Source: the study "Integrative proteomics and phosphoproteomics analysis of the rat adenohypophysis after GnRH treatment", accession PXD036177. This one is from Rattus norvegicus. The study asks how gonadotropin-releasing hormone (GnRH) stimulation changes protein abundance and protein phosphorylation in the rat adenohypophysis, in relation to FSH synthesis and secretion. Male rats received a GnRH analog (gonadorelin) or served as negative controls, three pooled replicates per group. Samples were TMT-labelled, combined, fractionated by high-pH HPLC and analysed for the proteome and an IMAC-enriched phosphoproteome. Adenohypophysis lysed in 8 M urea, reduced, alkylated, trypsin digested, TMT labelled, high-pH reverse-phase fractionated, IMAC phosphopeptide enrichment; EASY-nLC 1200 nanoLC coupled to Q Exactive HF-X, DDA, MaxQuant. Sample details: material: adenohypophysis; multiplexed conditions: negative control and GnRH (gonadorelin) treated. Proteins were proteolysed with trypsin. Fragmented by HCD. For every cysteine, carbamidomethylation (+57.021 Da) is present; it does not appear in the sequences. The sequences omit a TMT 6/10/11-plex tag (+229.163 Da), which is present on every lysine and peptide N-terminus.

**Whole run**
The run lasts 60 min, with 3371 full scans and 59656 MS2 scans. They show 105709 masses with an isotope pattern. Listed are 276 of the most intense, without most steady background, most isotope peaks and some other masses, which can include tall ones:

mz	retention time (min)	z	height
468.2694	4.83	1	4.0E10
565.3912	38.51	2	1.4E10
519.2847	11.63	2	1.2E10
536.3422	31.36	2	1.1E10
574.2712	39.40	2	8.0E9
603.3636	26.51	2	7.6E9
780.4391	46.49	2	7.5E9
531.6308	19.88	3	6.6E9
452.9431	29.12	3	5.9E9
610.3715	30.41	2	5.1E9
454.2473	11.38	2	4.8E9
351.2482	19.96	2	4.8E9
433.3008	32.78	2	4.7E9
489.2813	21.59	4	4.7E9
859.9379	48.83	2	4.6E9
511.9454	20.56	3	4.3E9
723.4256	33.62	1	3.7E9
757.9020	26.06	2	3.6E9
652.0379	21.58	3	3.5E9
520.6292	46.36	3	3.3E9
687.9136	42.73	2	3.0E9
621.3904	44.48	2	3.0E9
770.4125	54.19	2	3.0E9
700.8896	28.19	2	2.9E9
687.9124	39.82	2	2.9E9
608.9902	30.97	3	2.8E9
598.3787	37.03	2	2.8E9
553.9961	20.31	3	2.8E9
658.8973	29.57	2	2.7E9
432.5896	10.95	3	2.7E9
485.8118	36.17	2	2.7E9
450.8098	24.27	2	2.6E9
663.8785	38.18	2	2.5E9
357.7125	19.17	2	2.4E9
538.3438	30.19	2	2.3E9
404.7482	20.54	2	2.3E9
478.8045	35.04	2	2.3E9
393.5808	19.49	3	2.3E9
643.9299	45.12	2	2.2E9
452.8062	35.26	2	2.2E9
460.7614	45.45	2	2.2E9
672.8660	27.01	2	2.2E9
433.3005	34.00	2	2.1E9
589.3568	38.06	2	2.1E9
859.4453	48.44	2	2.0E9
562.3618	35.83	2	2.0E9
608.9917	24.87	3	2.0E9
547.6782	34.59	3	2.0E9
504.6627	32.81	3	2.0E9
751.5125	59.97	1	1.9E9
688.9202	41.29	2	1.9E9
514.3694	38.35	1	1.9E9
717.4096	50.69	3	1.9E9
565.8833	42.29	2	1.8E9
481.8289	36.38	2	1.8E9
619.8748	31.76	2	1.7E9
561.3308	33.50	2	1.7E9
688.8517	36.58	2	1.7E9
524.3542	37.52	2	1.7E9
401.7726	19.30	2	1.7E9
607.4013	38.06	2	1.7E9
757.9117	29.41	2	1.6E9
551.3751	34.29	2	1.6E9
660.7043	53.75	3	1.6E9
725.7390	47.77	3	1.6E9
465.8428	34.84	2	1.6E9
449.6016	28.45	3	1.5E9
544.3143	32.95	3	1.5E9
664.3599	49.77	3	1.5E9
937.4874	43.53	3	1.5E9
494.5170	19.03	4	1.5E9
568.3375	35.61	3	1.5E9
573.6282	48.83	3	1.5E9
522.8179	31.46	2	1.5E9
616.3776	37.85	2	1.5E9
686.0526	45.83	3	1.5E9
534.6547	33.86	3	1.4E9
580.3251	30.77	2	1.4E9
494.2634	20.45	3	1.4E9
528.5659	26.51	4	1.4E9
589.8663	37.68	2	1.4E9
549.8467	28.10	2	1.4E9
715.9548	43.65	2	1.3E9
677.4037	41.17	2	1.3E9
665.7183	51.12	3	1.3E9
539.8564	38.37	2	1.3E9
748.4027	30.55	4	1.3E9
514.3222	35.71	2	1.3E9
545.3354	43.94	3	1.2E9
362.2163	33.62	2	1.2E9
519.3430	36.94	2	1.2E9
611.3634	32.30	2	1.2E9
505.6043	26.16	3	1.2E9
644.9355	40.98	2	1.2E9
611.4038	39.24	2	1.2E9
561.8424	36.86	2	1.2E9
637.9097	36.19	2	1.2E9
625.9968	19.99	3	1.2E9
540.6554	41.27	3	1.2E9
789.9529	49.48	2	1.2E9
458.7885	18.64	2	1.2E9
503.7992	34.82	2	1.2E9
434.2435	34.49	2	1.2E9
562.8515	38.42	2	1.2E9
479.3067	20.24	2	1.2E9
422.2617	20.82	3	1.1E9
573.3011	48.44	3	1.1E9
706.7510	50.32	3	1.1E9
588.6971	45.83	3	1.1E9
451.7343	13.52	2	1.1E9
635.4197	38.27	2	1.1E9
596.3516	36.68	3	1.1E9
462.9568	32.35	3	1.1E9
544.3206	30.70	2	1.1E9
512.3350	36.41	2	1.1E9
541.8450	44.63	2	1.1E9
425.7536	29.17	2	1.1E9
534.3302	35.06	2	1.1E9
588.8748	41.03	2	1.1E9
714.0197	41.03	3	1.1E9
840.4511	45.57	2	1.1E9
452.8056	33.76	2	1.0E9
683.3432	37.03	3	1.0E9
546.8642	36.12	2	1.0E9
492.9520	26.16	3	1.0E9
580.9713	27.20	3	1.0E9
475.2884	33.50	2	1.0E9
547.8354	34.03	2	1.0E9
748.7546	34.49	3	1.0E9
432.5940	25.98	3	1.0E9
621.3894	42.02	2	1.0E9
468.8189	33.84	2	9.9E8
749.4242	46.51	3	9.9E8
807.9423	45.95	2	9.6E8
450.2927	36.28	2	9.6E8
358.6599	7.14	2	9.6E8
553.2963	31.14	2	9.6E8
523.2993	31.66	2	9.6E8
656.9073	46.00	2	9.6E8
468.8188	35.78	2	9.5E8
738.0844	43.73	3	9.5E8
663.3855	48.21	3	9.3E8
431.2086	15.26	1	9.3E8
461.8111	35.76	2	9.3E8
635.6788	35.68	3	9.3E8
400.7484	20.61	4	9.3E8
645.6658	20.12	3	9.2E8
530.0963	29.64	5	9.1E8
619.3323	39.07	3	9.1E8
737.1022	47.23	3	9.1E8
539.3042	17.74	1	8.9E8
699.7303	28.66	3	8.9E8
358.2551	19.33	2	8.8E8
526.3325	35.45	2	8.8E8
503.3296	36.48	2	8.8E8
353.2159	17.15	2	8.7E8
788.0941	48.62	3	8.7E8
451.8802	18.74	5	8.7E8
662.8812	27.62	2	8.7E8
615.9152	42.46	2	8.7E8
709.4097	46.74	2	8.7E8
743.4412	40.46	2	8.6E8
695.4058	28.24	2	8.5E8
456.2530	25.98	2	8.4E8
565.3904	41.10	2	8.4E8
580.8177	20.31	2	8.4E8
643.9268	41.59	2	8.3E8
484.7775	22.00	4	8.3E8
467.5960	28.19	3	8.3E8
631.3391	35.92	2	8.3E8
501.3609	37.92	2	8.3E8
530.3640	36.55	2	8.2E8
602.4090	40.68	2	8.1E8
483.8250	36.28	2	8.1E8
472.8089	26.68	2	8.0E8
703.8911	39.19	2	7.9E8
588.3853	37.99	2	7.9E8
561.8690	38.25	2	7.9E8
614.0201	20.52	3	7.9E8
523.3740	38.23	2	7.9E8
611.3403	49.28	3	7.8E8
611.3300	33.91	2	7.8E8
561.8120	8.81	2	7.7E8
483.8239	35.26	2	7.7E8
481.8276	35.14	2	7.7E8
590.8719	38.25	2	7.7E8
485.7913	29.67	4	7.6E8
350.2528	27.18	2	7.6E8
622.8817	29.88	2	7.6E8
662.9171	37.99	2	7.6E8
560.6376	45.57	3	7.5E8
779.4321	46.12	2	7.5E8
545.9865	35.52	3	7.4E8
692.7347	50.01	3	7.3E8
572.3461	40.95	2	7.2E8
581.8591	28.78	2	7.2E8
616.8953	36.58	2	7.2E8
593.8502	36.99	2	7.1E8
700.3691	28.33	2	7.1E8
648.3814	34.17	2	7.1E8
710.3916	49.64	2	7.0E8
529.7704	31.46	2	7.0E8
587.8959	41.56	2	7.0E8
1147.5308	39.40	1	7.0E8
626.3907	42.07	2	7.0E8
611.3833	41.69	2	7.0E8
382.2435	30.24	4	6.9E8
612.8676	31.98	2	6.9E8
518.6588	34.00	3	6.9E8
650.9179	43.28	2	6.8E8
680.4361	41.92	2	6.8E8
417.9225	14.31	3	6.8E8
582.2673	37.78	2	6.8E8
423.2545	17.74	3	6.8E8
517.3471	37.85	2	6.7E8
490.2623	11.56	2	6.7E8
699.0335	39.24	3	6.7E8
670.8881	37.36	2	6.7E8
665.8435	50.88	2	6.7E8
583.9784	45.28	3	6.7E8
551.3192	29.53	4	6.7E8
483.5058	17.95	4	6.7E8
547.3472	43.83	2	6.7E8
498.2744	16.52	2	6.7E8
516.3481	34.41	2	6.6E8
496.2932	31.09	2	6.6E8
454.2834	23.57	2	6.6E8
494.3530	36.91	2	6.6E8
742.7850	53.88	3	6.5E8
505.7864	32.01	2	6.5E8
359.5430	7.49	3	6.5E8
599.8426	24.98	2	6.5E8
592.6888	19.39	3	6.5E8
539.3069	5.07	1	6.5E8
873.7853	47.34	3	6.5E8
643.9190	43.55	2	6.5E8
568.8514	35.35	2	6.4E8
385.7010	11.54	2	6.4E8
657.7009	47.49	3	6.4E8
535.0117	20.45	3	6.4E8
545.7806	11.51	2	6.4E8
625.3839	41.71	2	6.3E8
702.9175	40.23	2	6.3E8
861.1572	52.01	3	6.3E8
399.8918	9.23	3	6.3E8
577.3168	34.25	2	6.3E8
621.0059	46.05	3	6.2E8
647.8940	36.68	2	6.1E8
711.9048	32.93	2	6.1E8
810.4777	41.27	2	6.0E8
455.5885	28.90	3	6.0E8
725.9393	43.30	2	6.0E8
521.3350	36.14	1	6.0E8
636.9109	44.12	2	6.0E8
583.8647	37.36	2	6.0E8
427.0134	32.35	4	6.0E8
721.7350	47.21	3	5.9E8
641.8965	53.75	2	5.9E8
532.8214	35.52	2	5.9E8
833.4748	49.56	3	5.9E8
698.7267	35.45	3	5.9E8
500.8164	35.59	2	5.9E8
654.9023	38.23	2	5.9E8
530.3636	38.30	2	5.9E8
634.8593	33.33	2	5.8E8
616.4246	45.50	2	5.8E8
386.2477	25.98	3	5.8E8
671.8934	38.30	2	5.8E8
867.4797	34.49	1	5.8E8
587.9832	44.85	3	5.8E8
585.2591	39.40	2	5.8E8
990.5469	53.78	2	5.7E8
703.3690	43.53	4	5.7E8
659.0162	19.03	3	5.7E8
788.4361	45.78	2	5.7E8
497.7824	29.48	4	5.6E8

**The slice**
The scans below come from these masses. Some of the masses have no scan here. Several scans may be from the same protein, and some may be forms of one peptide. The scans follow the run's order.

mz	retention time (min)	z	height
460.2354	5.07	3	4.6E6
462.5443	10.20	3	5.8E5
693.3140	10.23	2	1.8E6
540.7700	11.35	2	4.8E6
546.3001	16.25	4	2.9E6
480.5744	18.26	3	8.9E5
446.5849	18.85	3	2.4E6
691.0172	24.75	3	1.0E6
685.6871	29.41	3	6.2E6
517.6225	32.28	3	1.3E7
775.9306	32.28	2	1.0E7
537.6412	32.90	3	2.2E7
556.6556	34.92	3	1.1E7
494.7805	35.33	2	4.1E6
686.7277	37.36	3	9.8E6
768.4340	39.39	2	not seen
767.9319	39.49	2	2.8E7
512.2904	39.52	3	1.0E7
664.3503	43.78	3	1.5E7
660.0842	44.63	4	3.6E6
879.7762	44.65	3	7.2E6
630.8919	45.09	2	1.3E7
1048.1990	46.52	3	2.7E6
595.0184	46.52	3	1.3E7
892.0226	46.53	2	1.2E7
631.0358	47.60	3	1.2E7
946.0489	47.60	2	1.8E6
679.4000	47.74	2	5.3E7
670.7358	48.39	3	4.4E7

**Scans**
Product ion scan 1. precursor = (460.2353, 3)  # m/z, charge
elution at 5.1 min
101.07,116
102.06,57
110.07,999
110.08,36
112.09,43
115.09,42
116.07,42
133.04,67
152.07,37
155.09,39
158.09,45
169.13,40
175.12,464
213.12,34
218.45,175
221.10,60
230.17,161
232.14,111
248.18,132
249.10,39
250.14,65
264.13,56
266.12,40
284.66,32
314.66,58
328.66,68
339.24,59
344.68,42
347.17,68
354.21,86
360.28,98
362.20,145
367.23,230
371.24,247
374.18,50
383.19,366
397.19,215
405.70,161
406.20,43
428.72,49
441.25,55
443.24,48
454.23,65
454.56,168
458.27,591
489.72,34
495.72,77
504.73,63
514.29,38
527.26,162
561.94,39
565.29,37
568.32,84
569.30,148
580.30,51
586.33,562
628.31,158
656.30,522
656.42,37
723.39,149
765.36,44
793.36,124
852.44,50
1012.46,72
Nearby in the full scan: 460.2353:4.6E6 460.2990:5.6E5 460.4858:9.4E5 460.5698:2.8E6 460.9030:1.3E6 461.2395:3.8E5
Ion assignments: {"y1": 175.12, "y3": 371.24, "y4": 458.27, "y5": 586.33, "y6": 723.39, "y6++": 362.20, "y7": 852.44, "y8": 1012.46, "b1": 367.23, "b2": 527.26, "b2++": 264.13, "b3": 656.30, "b3++": 328.66, "b4": 793.36, "b4++": 397.19, "b6++": 504.73, "y1-NH3": 158.09, "y3-NH3": 354.21, "y4-NH3": 441.25, "y5-H2O": 568.32, "y5-NH3": 569.30, "y5-H2O++": 284.66, "b6-H2O++": 495.72, "a1": 339.24, "a3": 628.31, "a4": 765.36, "parent-H2O+++": 454.23, "parent-NH3+++": 454.56, "int HQ": 266.12, "imm. Q": 101.07, "imm. E": 102.06, "imm. H": 110.07, "imm. R-NH3": 112.09, "imm. C(cam)": 133.04, "tag ion": 230.17}
Ranking:
* HCEHQSPVR (confidence 99%)
Protein: Ubiquitin carboxyl-terminal hydrolase 30 (Usp30, D3ZPG5)

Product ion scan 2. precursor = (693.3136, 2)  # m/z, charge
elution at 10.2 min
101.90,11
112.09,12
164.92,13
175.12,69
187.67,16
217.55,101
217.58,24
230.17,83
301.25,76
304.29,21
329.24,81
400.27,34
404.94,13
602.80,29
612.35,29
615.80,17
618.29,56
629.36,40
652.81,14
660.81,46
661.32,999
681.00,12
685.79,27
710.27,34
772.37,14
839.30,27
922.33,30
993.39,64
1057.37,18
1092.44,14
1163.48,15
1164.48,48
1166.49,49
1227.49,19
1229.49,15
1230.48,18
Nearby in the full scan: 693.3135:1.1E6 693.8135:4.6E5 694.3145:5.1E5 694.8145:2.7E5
Ion assignments: {"y1": 175.12, "y5": 710.27, "y6": 839.30, "y8": 1057.37, "b1": 329.24, "b2": 400.27, "y8-CH4SO": 993.39, "b4-CH4SO": 612.35, "a1": 301.25, "imm. R-NH3": 112.09, "tag ion": 230.17}
Ranking:
* VAM[Oxidation]ECSCQR (confidence 99%)
Protein: Cartilage intermediate layer protein (Cilp, A0ABK0LIQ2)

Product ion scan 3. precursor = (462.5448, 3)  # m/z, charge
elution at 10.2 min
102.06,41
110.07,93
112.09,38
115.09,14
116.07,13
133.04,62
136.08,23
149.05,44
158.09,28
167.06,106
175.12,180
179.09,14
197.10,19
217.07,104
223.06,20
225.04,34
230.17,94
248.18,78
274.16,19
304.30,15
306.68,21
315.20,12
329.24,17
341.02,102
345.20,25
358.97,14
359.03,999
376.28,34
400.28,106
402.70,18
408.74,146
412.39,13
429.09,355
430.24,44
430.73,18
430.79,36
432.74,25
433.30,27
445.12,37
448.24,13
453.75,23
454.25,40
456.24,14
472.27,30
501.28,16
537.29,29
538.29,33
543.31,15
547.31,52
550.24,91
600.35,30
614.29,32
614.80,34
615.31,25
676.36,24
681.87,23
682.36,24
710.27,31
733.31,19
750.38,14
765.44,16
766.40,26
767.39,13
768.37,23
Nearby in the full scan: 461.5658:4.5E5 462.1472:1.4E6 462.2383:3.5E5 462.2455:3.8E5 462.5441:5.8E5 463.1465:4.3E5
Same neutral mass as scan 2, at another charge and at about the same time. Recurring here: that scan's b1, b2, y1 and y5.
Ion assignments: {"y1": 175.12, "y4": 550.24, "y5": 710.27, "b1": 329.24, "b2": 400.28, "b3": 547.31, "b4": 676.36, "y1-NH3": 158.09, "imm. E": 102.06, "imm. R-NH3": 112.09, "imm. C(cam)": 133.04, "tag ion": 230.17}
Ranking:
* VAM[Oxidation]ECSCQR (confidence 90%)
Protein: Cartilage intermediate layer protein (Cilp, A0ABK0LIQ2)

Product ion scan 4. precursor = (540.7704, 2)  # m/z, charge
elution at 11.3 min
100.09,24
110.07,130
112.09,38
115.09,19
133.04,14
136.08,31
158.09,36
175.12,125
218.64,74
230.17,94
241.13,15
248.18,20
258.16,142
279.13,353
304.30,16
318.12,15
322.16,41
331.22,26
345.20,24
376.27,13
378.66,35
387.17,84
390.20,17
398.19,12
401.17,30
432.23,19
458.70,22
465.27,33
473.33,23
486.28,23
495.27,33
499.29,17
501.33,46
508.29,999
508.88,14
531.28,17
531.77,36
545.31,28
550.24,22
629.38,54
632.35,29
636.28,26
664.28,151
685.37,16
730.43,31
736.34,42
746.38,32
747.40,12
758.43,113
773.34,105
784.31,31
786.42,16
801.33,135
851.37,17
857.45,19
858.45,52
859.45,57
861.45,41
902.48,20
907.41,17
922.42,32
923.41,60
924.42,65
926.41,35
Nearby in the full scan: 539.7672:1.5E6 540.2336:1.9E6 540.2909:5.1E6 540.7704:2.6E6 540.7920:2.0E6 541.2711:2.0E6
Ion assignments: {"y1": 175.12, "y6": 736.34, "b1": 345.20, "b2": 432.23, "b3": 545.31, "b4": 632.35, "b5": 746.38, "y1-NH3": 158.09, "y2-NH3": 318.12, "imm. R-NH3": 112.09, "imm. C(cam)": 133.04, "tag ion": 230.17}
Ranking:
* DSLSNCR (confidence 90%)
Protein: XPC complex subunit, DNA damage recognition and repair factor (Xpc, D4A3D8)

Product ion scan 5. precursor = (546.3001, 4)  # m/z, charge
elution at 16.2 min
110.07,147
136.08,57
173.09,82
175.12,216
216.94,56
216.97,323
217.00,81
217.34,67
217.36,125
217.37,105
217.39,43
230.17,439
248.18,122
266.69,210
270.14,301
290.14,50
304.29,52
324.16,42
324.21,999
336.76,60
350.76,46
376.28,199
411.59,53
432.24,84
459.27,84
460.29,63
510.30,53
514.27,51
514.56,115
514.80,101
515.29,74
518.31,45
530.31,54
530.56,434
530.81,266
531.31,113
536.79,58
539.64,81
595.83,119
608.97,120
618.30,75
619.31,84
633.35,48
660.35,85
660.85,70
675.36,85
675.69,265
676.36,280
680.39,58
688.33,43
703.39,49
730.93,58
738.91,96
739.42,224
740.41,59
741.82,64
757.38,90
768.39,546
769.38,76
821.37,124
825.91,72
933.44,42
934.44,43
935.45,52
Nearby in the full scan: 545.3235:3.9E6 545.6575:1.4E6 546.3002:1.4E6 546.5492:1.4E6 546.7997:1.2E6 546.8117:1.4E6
Ion assignments: {"y1": 376.28, "y2++": 266.69, "y3++": 324.21, "y5++": 432.24, "y9++": 618.30, "y11++": 741.82, "b2++": 350.76, "b6++": 531.31, "b7++": 595.83, "b8++": 660.35, "b10++": 768.39, "b11++": 825.91, "tag ion": 230.17}
Ranking:
* KISCGGEETDDRK (confidence 99%)
Protein: XPC complex subunit, DNA damage recognition and repair factor (Xpc, D4A3D8)

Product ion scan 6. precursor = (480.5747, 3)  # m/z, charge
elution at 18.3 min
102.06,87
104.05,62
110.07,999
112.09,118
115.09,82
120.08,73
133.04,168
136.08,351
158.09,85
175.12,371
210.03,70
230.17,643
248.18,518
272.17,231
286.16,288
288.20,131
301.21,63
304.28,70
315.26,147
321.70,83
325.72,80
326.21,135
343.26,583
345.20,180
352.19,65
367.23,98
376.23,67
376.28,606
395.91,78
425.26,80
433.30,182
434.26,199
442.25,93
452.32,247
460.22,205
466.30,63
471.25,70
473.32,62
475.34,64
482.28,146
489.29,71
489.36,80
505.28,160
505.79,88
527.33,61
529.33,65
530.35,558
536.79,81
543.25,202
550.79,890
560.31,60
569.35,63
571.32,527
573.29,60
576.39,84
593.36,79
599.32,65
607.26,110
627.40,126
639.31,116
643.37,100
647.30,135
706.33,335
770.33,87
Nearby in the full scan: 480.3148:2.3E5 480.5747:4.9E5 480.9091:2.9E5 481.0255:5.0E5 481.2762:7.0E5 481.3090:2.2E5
Ion assignments: {"y1": 175.12, "y4": 460.22, "y5": 607.26, "y6": 770.33, "b2": 434.26, "b3": 571.32, "b3++": 286.16, "y1-NH3": 158.09, "y6-CH4SO": 706.33, "imm. M": 104.05, "imm. H": 110.07, "imm. R-NH3": 112.09, "imm. F": 120.08, "imm. Y": 136.08, "tag ion": 230.17}
Ranking:
* FGHVYM[Oxidation]GNNR (confidence 99%)
Protein: Cartilage intermediate layer protein (Cilp, A0ABK0LIQ2)

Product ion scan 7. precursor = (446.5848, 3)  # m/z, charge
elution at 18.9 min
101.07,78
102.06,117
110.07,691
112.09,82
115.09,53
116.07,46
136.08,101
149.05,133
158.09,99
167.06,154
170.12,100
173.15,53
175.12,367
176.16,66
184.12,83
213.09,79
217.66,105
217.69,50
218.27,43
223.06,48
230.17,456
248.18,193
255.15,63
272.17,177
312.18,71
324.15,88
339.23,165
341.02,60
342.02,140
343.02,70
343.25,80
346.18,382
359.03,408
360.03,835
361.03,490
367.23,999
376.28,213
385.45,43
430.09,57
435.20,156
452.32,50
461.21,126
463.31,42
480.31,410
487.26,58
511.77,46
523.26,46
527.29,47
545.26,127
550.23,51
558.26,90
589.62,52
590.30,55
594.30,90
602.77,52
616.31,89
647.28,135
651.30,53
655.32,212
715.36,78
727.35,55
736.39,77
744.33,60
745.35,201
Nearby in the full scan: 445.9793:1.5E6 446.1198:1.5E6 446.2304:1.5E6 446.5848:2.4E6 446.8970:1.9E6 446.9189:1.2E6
Ion assignments: {"y1": 175.12, "y2": 272.17, "y4": 487.26, "y5": 616.31, "y6": 745.35, "b1": 367.23, "b1++": 184.12, "b2": 480.31, "y1-NH3": 158.09, "y2-NH3": 255.15, "a1": 339.23, "a2": 452.32, "imm. E": 102.06, "imm. H": 110.07, "imm. R-NH3": 112.09, "tag ion": 230.17}
Ranking:
* HLLEQ[Deamidated]TNPR (confidence 80%)
* HLLEQTN[Deamidated]PR (confidence 20%)
The fragments leave the site open.
Protein: Methylthioribose-1-phosphate isomerase (Mri1, Q5HZE4)

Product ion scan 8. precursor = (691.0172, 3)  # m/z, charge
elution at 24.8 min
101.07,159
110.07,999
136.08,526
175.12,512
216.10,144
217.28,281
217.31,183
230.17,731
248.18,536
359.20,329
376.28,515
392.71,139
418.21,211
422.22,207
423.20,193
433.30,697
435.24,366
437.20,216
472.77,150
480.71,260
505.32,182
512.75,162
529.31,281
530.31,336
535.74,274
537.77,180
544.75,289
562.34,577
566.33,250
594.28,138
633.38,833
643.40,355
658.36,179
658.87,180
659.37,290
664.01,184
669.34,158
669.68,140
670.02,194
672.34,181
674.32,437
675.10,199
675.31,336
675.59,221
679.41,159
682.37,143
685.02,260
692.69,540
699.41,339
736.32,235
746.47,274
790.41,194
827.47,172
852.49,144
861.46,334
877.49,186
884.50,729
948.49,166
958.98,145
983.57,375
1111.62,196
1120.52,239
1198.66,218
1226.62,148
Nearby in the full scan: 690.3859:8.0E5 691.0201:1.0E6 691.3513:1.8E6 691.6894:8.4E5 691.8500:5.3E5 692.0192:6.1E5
Ion assignments: {"y1": 175.12, "y3": 359.20, "y5": 529.31, "y7": 699.41, "y8": 827.47, "y9": 884.50, "y10": 983.57, "y11": 1111.62, "y12": 1198.66, "b4": 736.32, "b5++": 437.20, "b6++": 480.71, "b7++": 544.75, "b8++": 594.28, "b4-CH4SO": 672.34, "b7-H2O++": 535.74, "parent-CH4SO+++": 669.68, "parent-H2O+++": 685.02, "imm. Q": 101.07, "imm. H": 110.07, "tag ion": 230.17, "parent-CH4SO+++ isotope": 670.02}
Ranking:
* NM[Oxidation]MNHSQVGQGIGIPSR (confidence 50%)
* NMM[Oxidation]NHSQVGQGIGIPSR (confidence 50%)
The fragments leave the site open.
Protein: CCR4-NOT transcription complex, subunit 2 (Cnot2, A0A8I5Y9U2)

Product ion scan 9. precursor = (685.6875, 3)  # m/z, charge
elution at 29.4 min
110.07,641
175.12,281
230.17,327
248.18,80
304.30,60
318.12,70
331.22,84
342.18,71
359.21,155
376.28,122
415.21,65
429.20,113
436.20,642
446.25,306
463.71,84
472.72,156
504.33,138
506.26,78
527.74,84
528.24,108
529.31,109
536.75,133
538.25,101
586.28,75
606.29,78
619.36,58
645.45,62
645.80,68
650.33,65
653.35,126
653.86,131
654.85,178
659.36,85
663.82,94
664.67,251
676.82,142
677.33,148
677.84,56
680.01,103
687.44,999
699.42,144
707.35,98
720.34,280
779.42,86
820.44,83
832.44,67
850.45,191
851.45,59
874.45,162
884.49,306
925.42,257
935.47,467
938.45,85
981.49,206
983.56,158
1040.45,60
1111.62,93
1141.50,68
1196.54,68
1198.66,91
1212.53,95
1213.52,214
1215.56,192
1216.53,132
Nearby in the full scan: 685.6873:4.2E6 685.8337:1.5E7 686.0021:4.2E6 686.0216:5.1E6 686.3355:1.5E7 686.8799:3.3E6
Ion assignments: {"y1": 175.12, "y3": 359.21, "y5": 529.31, "y7": 699.42, "y9": 884.49, "y10": 983.56, "y11": 1111.62, "y12": 1198.66, "b3": 606.29, "b4": 720.34, "b5++": 429.20, "b6++": 472.72, "b7++": 536.75, "b8++": 586.28, "y3-NH3": 342.18, "y13-H2O++": 659.36, "b6-H2O++": 463.71, "b7-H2O++": 527.74, "b7-NH3++": 528.24, "parent-NH3+++": 680.01, "imm. H": 110.07, "tag ion": 230.17}
Ranking:
* NMMNHSQVGQGIGIPSR (confidence 99%)
Protein: CCR4-NOT transcription complex, subunit 2 (Cnot2, A0A8I5Y9U2)
Probably co-isolated: TDGFGIDTCR, 2+, precursor 685.83. Ions: y3 436.20, b2 446.25, b5 707.35, b6 820.44, y8 925.42, b7 935.47, y9 1040.45

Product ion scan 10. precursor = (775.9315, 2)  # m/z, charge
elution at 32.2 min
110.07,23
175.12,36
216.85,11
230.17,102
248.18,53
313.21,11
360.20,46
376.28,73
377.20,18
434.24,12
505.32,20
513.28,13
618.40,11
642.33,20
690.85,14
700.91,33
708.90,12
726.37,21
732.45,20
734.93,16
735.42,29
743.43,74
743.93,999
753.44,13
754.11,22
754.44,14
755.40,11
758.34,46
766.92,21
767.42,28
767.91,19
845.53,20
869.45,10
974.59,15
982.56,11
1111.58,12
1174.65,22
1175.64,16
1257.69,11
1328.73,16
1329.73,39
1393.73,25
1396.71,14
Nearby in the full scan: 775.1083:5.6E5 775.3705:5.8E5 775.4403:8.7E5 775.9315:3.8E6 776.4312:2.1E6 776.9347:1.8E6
Ion assignments: {"y1": 376.28, "y2": 505.32, "y3": 618.40, "y4": 732.45, "y5": 845.53, "y6": 974.59, "y8": 1174.65, "b1": 377.20, "b3-CH4SO": 513.28, "b4-CH4SO": 642.33, "b6-CH4SO": 869.45, "b8-CH4SO": 1111.58, "parent-CH4SO++": 743.93, "parent-H2O++": 766.92, "parent-NH3++": 767.42, "tag ion": 230.17}
Ranking:
* M[Oxidation]AEELNLEK (confidence 90%)
Protein: Pituitary-specific positive transcription factor 1 (Pou1f1, P10037)

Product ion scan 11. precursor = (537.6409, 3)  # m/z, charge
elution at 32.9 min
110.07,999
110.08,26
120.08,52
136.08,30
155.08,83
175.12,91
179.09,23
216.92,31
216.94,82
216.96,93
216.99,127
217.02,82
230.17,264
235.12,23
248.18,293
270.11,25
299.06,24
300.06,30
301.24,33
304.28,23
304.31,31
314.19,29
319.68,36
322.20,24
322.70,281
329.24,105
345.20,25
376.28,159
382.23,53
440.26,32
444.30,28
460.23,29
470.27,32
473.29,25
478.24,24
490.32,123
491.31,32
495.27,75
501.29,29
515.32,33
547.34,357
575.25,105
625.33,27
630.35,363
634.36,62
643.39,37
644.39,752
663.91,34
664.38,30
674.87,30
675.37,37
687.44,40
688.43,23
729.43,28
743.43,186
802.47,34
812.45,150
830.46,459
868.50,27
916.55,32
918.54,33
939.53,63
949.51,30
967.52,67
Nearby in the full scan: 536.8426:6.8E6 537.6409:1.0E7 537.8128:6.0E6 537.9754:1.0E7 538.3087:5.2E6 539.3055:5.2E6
Ion assignments: {"y1": 376.28, "y2": 490.32, "y3": 547.34, "y4": 644.39, "y4++": 322.70, "b1": 329.24, "b2": 515.32, "b3": 630.35, "b4": 743.43, "b5": 830.46, "b6": 967.52, "y2-NH3": 473.29, "y4-NH3++": 314.19, "b5-H2O": 812.45, "b6-H2O": 949.51, "a1": 301.24, "a5": 802.47, "a6": 939.53, "int PG": 155.08, "int HP": 235.12, "imm. H": 110.07, "tag ion": 230.17}
Ranking:
* VWDISHPGNK (confidence 99%)
Protein: TLE family member 4, transcriptional corepressor (Tle4, F1M0E7)

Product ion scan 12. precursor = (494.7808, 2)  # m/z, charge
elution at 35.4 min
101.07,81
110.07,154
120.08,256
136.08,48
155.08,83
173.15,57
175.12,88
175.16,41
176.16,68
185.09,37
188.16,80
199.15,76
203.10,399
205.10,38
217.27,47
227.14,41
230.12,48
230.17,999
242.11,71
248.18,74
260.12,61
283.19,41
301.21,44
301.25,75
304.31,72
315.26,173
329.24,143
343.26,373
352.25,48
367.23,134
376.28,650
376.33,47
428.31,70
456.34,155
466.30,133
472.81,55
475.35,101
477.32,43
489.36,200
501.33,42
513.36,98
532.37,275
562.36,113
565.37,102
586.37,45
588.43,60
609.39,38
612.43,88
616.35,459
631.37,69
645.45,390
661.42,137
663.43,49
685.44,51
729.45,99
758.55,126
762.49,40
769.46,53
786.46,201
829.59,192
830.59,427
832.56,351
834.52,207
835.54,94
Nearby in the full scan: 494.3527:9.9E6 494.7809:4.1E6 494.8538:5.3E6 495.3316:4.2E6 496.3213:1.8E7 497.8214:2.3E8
Ion assignments: {"y2": 203.10, "y3": 260.12, "b3": 501.33, "b4": 616.35, "b5": 729.45, "b6": 786.46, "y2-H2O": 185.09, "y3-H2O": 242.11, "tag ion": 230.17}
Ranking:
* GTLDLGPS (confidence 90%)
Protein: Fucose mutarotase (Fuom, D4ACG8)

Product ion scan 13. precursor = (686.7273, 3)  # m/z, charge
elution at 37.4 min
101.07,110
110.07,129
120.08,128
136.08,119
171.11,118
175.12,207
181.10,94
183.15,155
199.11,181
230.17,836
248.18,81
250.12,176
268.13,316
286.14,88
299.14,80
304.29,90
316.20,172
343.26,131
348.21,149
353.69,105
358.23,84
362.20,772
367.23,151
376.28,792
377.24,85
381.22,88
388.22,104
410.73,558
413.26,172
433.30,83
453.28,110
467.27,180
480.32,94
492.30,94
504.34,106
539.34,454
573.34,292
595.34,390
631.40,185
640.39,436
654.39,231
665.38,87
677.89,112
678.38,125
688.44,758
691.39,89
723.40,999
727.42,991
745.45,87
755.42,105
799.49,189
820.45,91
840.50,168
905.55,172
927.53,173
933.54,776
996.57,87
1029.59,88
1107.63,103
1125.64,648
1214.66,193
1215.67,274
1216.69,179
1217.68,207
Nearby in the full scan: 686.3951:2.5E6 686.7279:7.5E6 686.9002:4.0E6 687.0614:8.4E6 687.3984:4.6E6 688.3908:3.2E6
Ion assignments: {"y1": 376.28, "y2": 539.34, "y3": 640.39, "y4": 727.42, "y5": 840.50, "y6": 927.53, "y8": 1125.64, "b1": 367.23, "b2": 480.32, "b3": 595.34, "b4": 723.40, "b4++": 362.20, "b5": 820.45, "b5++": 410.73, "b6": 933.54, "b6++": 467.27, "y8-H2O": 1107.63, "b4-NH3++": 353.69, "a6": 905.55, "parent++": 1029.59, "int PT-CO": 171.11, "int PT-H2O": 181.10, "int PT": 199.11, "int PTS-H2O": 268.13, "int PTS": 286.14, "imm. Q": 101.07, "imm. H": 110.07, "imm. Y": 136.08, "tag ion": 230.17}
Ranking:
* HLDQPLPTSISTYK (confidence 99%)
Protein: XPC complex subunit, DNA damage recognition and repair factor (Xpc, D4A3D8)

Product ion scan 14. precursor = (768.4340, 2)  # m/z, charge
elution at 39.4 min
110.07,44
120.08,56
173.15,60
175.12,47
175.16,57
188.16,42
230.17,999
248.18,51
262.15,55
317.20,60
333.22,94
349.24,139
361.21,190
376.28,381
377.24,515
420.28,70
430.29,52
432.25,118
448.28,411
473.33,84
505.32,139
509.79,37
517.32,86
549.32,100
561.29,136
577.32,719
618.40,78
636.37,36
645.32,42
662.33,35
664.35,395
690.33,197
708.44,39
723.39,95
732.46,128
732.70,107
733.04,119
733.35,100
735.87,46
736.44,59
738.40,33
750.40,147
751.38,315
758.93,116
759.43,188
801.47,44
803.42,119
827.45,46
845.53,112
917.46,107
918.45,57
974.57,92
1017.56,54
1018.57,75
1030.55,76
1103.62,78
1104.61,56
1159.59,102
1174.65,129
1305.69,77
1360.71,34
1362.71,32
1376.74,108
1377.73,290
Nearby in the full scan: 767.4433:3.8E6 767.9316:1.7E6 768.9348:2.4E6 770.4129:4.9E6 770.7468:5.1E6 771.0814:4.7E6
Ion assignments: {"y1": 376.28, "y2": 505.32, "y3": 618.40, "y5": 845.53, "y6": 974.57, "y7": 1103.62, "y8": 1174.65, "b1": 361.21, "b2": 432.25, "b3": 561.29, "b4": 690.33, "b5": 803.42, "b6": 917.46, "b7": 1030.55, "b8": 1159.59, "a1": 333.22, "parent-H2O++": 758.93, "parent-NH3++": 759.43, "tag ion": 230.17}
Ranking:
* MAEELNLEK selected as M+1 (confidence 99%)
Protein: Pituitary-specific positive transcription factor 1 (Pou1f1, P10037)

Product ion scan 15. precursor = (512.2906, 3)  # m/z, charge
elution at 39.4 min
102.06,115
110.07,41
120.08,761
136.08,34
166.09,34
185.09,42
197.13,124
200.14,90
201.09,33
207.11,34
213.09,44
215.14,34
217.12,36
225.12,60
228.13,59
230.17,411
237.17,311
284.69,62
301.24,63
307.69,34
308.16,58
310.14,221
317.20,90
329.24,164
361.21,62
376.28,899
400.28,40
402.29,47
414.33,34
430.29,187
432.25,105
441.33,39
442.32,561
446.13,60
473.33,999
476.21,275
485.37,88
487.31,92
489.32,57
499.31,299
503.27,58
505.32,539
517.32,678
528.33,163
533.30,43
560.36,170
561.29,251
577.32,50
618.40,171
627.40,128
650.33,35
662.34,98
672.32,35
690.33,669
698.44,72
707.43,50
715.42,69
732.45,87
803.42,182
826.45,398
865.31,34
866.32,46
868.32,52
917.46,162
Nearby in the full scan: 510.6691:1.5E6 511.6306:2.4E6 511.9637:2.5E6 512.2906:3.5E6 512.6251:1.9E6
Relative to scan 10, this peptide measures about 16.00 Da lighter. The peaks in common include that scan's y1, y2, y3 and y4. Moved by the same mass: that scan's b1 to 361.21.
Ion assignments: {"y1": 376.28, "y2": 505.32, "y3": 618.40, "y4": 732.45, "b1": 361.21, "b2": 432.25, "b3": 561.29, "b4": 690.33, "b5": 803.42, "b6": 917.46, "y2-H2O": 487.31, "y4-NH3": 715.42, "b4-H2O": 672.32, "a3": 533.30, "a4": 662.34, "imm. E": 102.06, "tag ion": 230.17}
Ranking:
* MAEELNLEK (confidence 99%)
Protein: Pituitary-specific positive transcription factor 1 (Pou1f1, P10037)

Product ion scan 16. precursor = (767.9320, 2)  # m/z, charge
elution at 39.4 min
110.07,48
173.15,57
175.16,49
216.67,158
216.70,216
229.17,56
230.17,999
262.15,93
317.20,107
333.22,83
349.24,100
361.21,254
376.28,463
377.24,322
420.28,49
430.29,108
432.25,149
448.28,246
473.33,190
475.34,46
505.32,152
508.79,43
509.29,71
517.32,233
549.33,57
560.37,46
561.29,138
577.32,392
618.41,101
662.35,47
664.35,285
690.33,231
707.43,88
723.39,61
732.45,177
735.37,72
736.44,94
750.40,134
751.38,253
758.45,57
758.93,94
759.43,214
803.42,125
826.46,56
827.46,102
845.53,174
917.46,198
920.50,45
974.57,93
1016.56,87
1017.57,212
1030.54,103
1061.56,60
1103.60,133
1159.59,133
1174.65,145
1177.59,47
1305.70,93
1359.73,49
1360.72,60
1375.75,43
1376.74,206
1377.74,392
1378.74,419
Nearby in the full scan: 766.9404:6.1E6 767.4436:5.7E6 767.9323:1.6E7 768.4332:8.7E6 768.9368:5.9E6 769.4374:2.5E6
The same neutral mass as scan 15, at another charge and at about the same time. Recurring here: scan 15's b3, b4, b5, b6, y1, y2, y3 and y4.
Ion assignments: {"y1": 376.28, "y2": 505.32, "y3": 618.41, "y4": 732.45, "y5": 845.53, "y6": 974.57, "y7": 1103.60, "y8": 1174.65, "b1": 361.21, "b2": 432.25, "b3": 561.29, "b4": 690.33, "b5": 803.42, "b6": 917.46, "b7": 1030.54, "b8": 1159.59, "a1": 333.22, "parent-H2O++": 758.93, "parent-NH3++": 759.43, "tag ion": 230.17}
Ranking:
* MAEELNLEK (confidence 99%)
Protein: Pituitary-specific positive transcription factor 1 (Pou1f1, P10037)

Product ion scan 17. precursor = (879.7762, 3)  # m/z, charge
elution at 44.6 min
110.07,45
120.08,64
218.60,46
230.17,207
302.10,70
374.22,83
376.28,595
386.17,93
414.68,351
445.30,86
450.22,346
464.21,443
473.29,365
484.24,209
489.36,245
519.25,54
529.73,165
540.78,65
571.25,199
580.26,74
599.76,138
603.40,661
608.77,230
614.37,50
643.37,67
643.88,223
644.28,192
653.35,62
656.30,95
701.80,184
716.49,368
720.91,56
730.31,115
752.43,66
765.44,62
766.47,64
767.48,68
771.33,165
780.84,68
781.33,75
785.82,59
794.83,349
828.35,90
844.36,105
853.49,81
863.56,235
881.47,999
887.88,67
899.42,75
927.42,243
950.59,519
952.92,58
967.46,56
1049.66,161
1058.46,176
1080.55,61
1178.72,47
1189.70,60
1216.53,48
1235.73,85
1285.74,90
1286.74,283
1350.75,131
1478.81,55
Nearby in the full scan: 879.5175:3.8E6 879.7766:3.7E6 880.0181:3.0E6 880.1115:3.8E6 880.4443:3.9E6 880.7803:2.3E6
Ion assignments: {"y1": 376.28, "y2": 489.36, "y3": 603.40, "y4": 716.49, "y5": 863.56, "y6": 950.59, "y7": 1049.66, "y9": 1235.73, "y10": 1350.75, "y12": 1478.81, "b2": 519.25, "b3": 656.30, "b4": 771.33, "b4++": 386.17, "b5": 828.35, "b5++": 414.68, "b6": 927.42, "b6++": 464.21, "b7": 1058.46, "b7++": 529.73, "b8++": 580.26, "b9": 1216.53, "b9++": 608.77, "b11++": 701.80, "b12++": 730.31, "b13++": 794.83, "b14++": 844.36, "b15++": 887.88, "b8-H2O++": 571.25, "b9-H2O++": 599.76, "a6": 899.42, "int N[Deamidated]GE": 302.10, "imm. H": 110.07, "imm. F": 120.08, "tag ion": 230.17}
Ranking:
* CEHDGVMTGAN[Deamidated]GEVSFINIK (confidence 99%)
Protein: Eukaryotic translation initiation factor 3 subunit D (Eif3d, Q6AYK8)

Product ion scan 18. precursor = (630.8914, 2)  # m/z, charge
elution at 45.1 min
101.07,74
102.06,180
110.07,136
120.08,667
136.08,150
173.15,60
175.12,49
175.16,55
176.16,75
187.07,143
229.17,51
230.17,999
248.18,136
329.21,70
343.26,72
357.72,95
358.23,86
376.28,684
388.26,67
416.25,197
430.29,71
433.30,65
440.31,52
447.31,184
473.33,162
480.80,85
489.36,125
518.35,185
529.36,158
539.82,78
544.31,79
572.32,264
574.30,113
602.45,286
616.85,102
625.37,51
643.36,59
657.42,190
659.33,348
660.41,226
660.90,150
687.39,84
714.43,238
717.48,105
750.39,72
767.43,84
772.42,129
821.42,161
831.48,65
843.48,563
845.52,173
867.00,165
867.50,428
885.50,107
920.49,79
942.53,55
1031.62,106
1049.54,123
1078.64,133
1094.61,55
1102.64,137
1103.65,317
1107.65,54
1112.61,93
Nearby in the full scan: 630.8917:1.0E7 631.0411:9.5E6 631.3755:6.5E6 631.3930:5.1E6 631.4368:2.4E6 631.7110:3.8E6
Ion assignments: {"y1": 376.28, "y2": 489.36, "y3": 602.45, "b1": 416.25, "b4": 659.33, "b5": 772.42, "b6": 885.50, "b6-H2O": 867.50, "a1": 388.26, "tag ion": 230.17}
Ranking:
* WDAGILK (confidence 30%)
Protein: Metallophosphoesterase domain containing 1 (Mpped1, A0ABK0L833), if the peptide is right

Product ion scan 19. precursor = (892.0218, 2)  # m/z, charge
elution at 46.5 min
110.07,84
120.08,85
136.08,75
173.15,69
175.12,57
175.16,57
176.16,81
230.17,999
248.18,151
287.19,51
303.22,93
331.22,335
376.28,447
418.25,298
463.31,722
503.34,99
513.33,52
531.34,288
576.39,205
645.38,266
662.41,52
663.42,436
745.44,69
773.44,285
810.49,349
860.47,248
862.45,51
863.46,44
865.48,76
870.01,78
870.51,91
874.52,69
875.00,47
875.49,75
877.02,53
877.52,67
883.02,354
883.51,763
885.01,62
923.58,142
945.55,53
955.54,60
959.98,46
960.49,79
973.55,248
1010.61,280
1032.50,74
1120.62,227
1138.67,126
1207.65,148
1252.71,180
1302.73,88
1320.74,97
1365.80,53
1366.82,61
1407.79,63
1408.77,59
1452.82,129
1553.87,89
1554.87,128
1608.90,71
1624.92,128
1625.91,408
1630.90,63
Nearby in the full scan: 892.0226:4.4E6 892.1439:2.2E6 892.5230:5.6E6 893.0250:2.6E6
Ion assignments: {"y1": 376.28, "y2": 463.31, "y3": 576.39, "y4": 663.42, "y5": 810.49, "y6": 923.58, "y7": 1010.61, "y8": 1138.67, "y9": 1252.71, "y10": 1365.80, "y11": 1452.82, "b1": 331.22, "b2": 418.25, "b3": 531.34, "b4": 645.38, "b5": 773.44, "b6": 860.47, "b7": 973.55, "b8": 1120.62, "b9": 1207.65, "b10": 1320.74, "b3-H2O": 513.33, "b7-H2O": 955.54, "b10-H2O": 1302.73, "a1": 303.22, "a3": 503.34, "a5": 745.44, "a7": 945.55, "parent-H2O++": 883.02, "parent-NH3++": 883.51, "imm. F": 120.08, "tag ion": 230.17, "y10 isotope": 1366.82}
Ranking:
* TSLNQSLFSISK (confidence 99%)
Protein: Pituitary-specific positive transcription factor 1 (Pou1f1, P10037)

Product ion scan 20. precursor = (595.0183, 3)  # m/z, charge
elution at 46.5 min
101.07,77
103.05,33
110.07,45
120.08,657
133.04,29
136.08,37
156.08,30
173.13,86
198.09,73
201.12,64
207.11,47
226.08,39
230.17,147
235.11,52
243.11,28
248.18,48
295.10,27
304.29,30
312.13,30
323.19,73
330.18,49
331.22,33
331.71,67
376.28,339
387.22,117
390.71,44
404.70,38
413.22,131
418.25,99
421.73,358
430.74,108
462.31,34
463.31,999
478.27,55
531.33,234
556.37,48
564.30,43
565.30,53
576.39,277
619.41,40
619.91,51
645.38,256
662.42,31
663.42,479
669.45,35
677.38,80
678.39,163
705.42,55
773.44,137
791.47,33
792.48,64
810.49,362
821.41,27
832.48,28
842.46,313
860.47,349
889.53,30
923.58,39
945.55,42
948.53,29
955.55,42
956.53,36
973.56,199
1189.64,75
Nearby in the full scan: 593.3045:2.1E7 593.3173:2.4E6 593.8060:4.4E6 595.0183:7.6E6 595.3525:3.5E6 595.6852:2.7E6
The same neutral mass as scan 19, in a different charge state and at about the same time. The peaks in common include that scan's b6, b7, y1, y2, y3, y4, y5 and y6.
Ion assignments: {"y1": 376.28, "y2": 463.31, "y3": 576.39, "y4": 663.42, "y5": 810.49, "y6": 923.58, "b1": 331.22, "b2": 418.25, "b3": 531.33, "b4": 645.38, "b5": 773.44, "b6": 860.47, "b7": 973.56, "y5-H2O": 792.48, "b6-H2O": 842.46, "b7-H2O": 955.55, "b7-NH3": 956.53, "b9-H2O": 1189.64, "a6": 832.48, "a7": 945.55, "int SL-CO": 173.13, "int SL": 201.12, "int FS-CO": 207.11, "int FS": 235.11, "int NQ": 243.11, "imm. Q": 101.07, "imm. F": 120.08, "tag ion": 230.17}
Ranking:
* TSLNQSLFSISK (confidence 99%)
Protein: Pituitary-specific positive transcription factor 1 (Pou1f1, P10037)

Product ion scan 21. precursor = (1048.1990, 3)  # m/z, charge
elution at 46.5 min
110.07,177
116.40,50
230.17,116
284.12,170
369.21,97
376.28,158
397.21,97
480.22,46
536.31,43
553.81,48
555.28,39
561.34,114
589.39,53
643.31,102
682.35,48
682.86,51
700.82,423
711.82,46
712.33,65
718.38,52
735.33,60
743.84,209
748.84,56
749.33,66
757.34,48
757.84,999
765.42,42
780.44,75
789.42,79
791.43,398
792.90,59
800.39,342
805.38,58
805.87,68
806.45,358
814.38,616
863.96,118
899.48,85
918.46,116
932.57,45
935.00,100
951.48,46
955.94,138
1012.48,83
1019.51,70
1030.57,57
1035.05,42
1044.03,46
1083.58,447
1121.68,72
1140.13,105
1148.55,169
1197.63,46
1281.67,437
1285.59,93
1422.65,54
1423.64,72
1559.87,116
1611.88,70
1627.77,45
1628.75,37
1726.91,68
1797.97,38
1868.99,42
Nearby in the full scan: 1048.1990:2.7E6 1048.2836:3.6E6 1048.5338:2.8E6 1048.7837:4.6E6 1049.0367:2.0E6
Ion assignments: {"y8": 1012.48, "y11": 1285.59, "y11++": 643.31, "y12": 1422.65, "y12++": 711.82, "imm. H": 110.07, "tag ion": 230.17, "y12++ isotope": 712.33, "y12 isotope": 1423.64}
Ranking:
* LGYTQTNVGEALAAVHGSEFSQTTICR selected as M+3 (confidence 50%)
Protein: Pituitary-specific positive transcription factor 1 (Pou1f1, P10037), if the peptide is right

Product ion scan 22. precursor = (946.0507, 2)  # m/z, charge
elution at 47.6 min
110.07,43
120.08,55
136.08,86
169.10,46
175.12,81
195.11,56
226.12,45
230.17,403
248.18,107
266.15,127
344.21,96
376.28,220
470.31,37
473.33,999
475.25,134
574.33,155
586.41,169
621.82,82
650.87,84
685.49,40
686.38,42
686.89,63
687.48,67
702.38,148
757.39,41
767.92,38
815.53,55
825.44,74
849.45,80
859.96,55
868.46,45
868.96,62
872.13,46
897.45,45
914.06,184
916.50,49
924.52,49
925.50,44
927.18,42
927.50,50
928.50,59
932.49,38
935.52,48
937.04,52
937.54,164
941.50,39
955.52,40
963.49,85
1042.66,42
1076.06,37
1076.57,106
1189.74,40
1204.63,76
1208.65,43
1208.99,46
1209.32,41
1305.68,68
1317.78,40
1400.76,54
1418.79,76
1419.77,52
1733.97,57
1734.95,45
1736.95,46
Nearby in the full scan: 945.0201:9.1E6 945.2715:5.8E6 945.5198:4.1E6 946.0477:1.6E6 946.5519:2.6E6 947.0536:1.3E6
Ion assignments: {"y1": 376.28, "y2": 473.33, "y3": 586.41, "y5": 815.53, "y7": 1042.66, "y8": 1189.74, "y9": 1317.78, "b1": 344.21, "b2": 475.25, "b3": 574.33, "b4": 702.38, "b5": 849.45, "b6": 963.49, "b7": 1076.57, "b8": 1204.63, "b9": 1305.68, "b10": 1418.79, "y9-NH3++": 650.87, "b10-H2O": 1400.76, "parent-H2O++": 937.04, "parent-NH3++": 937.54, "imm. F": 120.08, "tag ion": 230.17}
Ranking:
* NMVQFNLQTLPK (confidence 99%)
Protein: Eukaryotic translation initiation factor 3 subunit D (Eif3d, Q6AYK8)

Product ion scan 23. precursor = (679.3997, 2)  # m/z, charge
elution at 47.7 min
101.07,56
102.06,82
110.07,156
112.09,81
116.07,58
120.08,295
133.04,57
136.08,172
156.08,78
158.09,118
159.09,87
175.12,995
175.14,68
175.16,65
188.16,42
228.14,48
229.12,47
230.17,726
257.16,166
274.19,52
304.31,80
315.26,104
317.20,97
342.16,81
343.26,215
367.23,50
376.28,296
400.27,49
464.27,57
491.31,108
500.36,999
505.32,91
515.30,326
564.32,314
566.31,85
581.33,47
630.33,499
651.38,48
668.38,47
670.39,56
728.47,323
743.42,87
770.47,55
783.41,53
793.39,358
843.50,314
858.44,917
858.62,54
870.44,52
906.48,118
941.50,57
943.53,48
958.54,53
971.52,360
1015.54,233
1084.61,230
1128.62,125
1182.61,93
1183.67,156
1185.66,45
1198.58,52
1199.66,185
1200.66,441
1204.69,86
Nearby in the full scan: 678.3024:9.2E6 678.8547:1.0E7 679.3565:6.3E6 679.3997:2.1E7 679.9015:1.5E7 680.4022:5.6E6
Ion assignments: {"y1": 175.12, "y2": 274.19, "y4": 500.36, "y6": 728.47, "y7": 843.50, "y9": 1015.54, "b1": 343.26, "b2": 400.27, "b3": 515.30, "b4": 630.33, "b5": 743.42, "b6": 858.44, "b7": 971.52, "b8": 1084.61, "y1-NH3": 158.09, "y2-NH3": 257.16, "y8-NH3": 941.50, "a1": 315.26, "a7": 943.53, "parent-H2O++": 670.39, "int DI": 229.12, "imm. R-NH3": 112.09, "tag ion": 230.17}
Ranking:
* LGDDIDLIVR (confidence 99%)
Protein: Eukaryotic translation initiation factor 3 subunit D (Eif3d, Q6AYK8)

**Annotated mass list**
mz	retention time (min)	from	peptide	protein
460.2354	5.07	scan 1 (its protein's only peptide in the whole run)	HCEHQSPVR	Usp30 (rests on one peptide)
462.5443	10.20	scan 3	VAM[Oxidation]ECSCQR	Cilp
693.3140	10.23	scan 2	VAM[Oxidation]ECSCQR	Cilp
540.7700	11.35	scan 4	DSLSNCR	Xpc
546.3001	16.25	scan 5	KISCGGEETDDRK	Xpc
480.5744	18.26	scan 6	FGHVYM[Oxidation]GNNR	Cilp
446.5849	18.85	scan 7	HLLEQ[Deamidated]TNPR (site uncertain)	Mri1
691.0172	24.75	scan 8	NM[Oxidation]MNHSQVGQGIGIPSR (site uncertain)	Cnot2
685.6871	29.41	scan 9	NMMNHSQVGQGIGIPSR	Cnot2
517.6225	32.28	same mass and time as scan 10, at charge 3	M[Oxidation]AEELNLEK	Pou1f1
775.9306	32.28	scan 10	M[Oxidation]AEELNLEK	Pou1f1
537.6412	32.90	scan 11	VWDISHPGNK	Tle4
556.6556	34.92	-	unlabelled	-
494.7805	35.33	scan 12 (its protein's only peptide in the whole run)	GTLDLGPS	Fuom (rests on one peptide)
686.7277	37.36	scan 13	HLDQPLPTSISTYK	Xpc
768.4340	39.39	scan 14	MAEELNLEK selected as M+1	Pou1f1
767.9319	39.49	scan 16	MAEELNLEK	Pou1f1
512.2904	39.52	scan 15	MAEELNLEK	Pou1f1
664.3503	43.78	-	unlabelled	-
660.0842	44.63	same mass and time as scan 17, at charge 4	CEHDGVMTGAN[Deamidated]GEVSFINIK	Eif3d
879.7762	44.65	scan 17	CEHDGVMTGAN[Deamidated]GEVSFINIK	Eif3d
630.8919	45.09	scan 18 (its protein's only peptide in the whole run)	WDAGILK (only a guess)	Mpped1, if the peptide is right (rests on one peptide)
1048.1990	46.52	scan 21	LGYTQTNVGEALAAVHGSEFSQTTICR selected as M+3 (uncertain)	Pou1f1, if the peptide is right
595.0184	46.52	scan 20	TSLNQSLFSISK	Pou1f1
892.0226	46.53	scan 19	TSLNQSLFSISK	Pou1f1
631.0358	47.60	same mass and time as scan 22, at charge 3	NMVQFNLQTLPK	Eif3d
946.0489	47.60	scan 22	NMVQFNLQTLPK	Eif3d
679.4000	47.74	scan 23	LGDDIDLIVR	Eif3d
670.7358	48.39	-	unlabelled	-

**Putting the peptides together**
- Scans 2, 3 and 6: 2 peptides of Cartilage intermediate layer protein (Cilp, A0ABK0LIQ2). These scans cover residues 476-484 and 507-516 of its 1184 residues.
- Scans 4, 5 and 13: 3 peptides of XPC complex subunit, DNA damage recognition and repair factor (Xpc, D4A3D8). These scans cover residues 188-194, 593-605 and 710-723 of its 1020 residues.
- Scans 10, 14, 15, 16, 19 and 20: 2 peptides of Pituitary-specific positive transcription factor 1 (Pou1f1, P10037). These scans cover residues 247-255 and 274-285 of its 291 residues. Scan 21 may belong here too.
- Scans 17, 22 and 23: 3 peptides of Eukaryotic translation initiation factor 3 subunit D (Eif3d, Q6AYK8). These scans cover residues 113-124 and 365-394 of its 548 residues.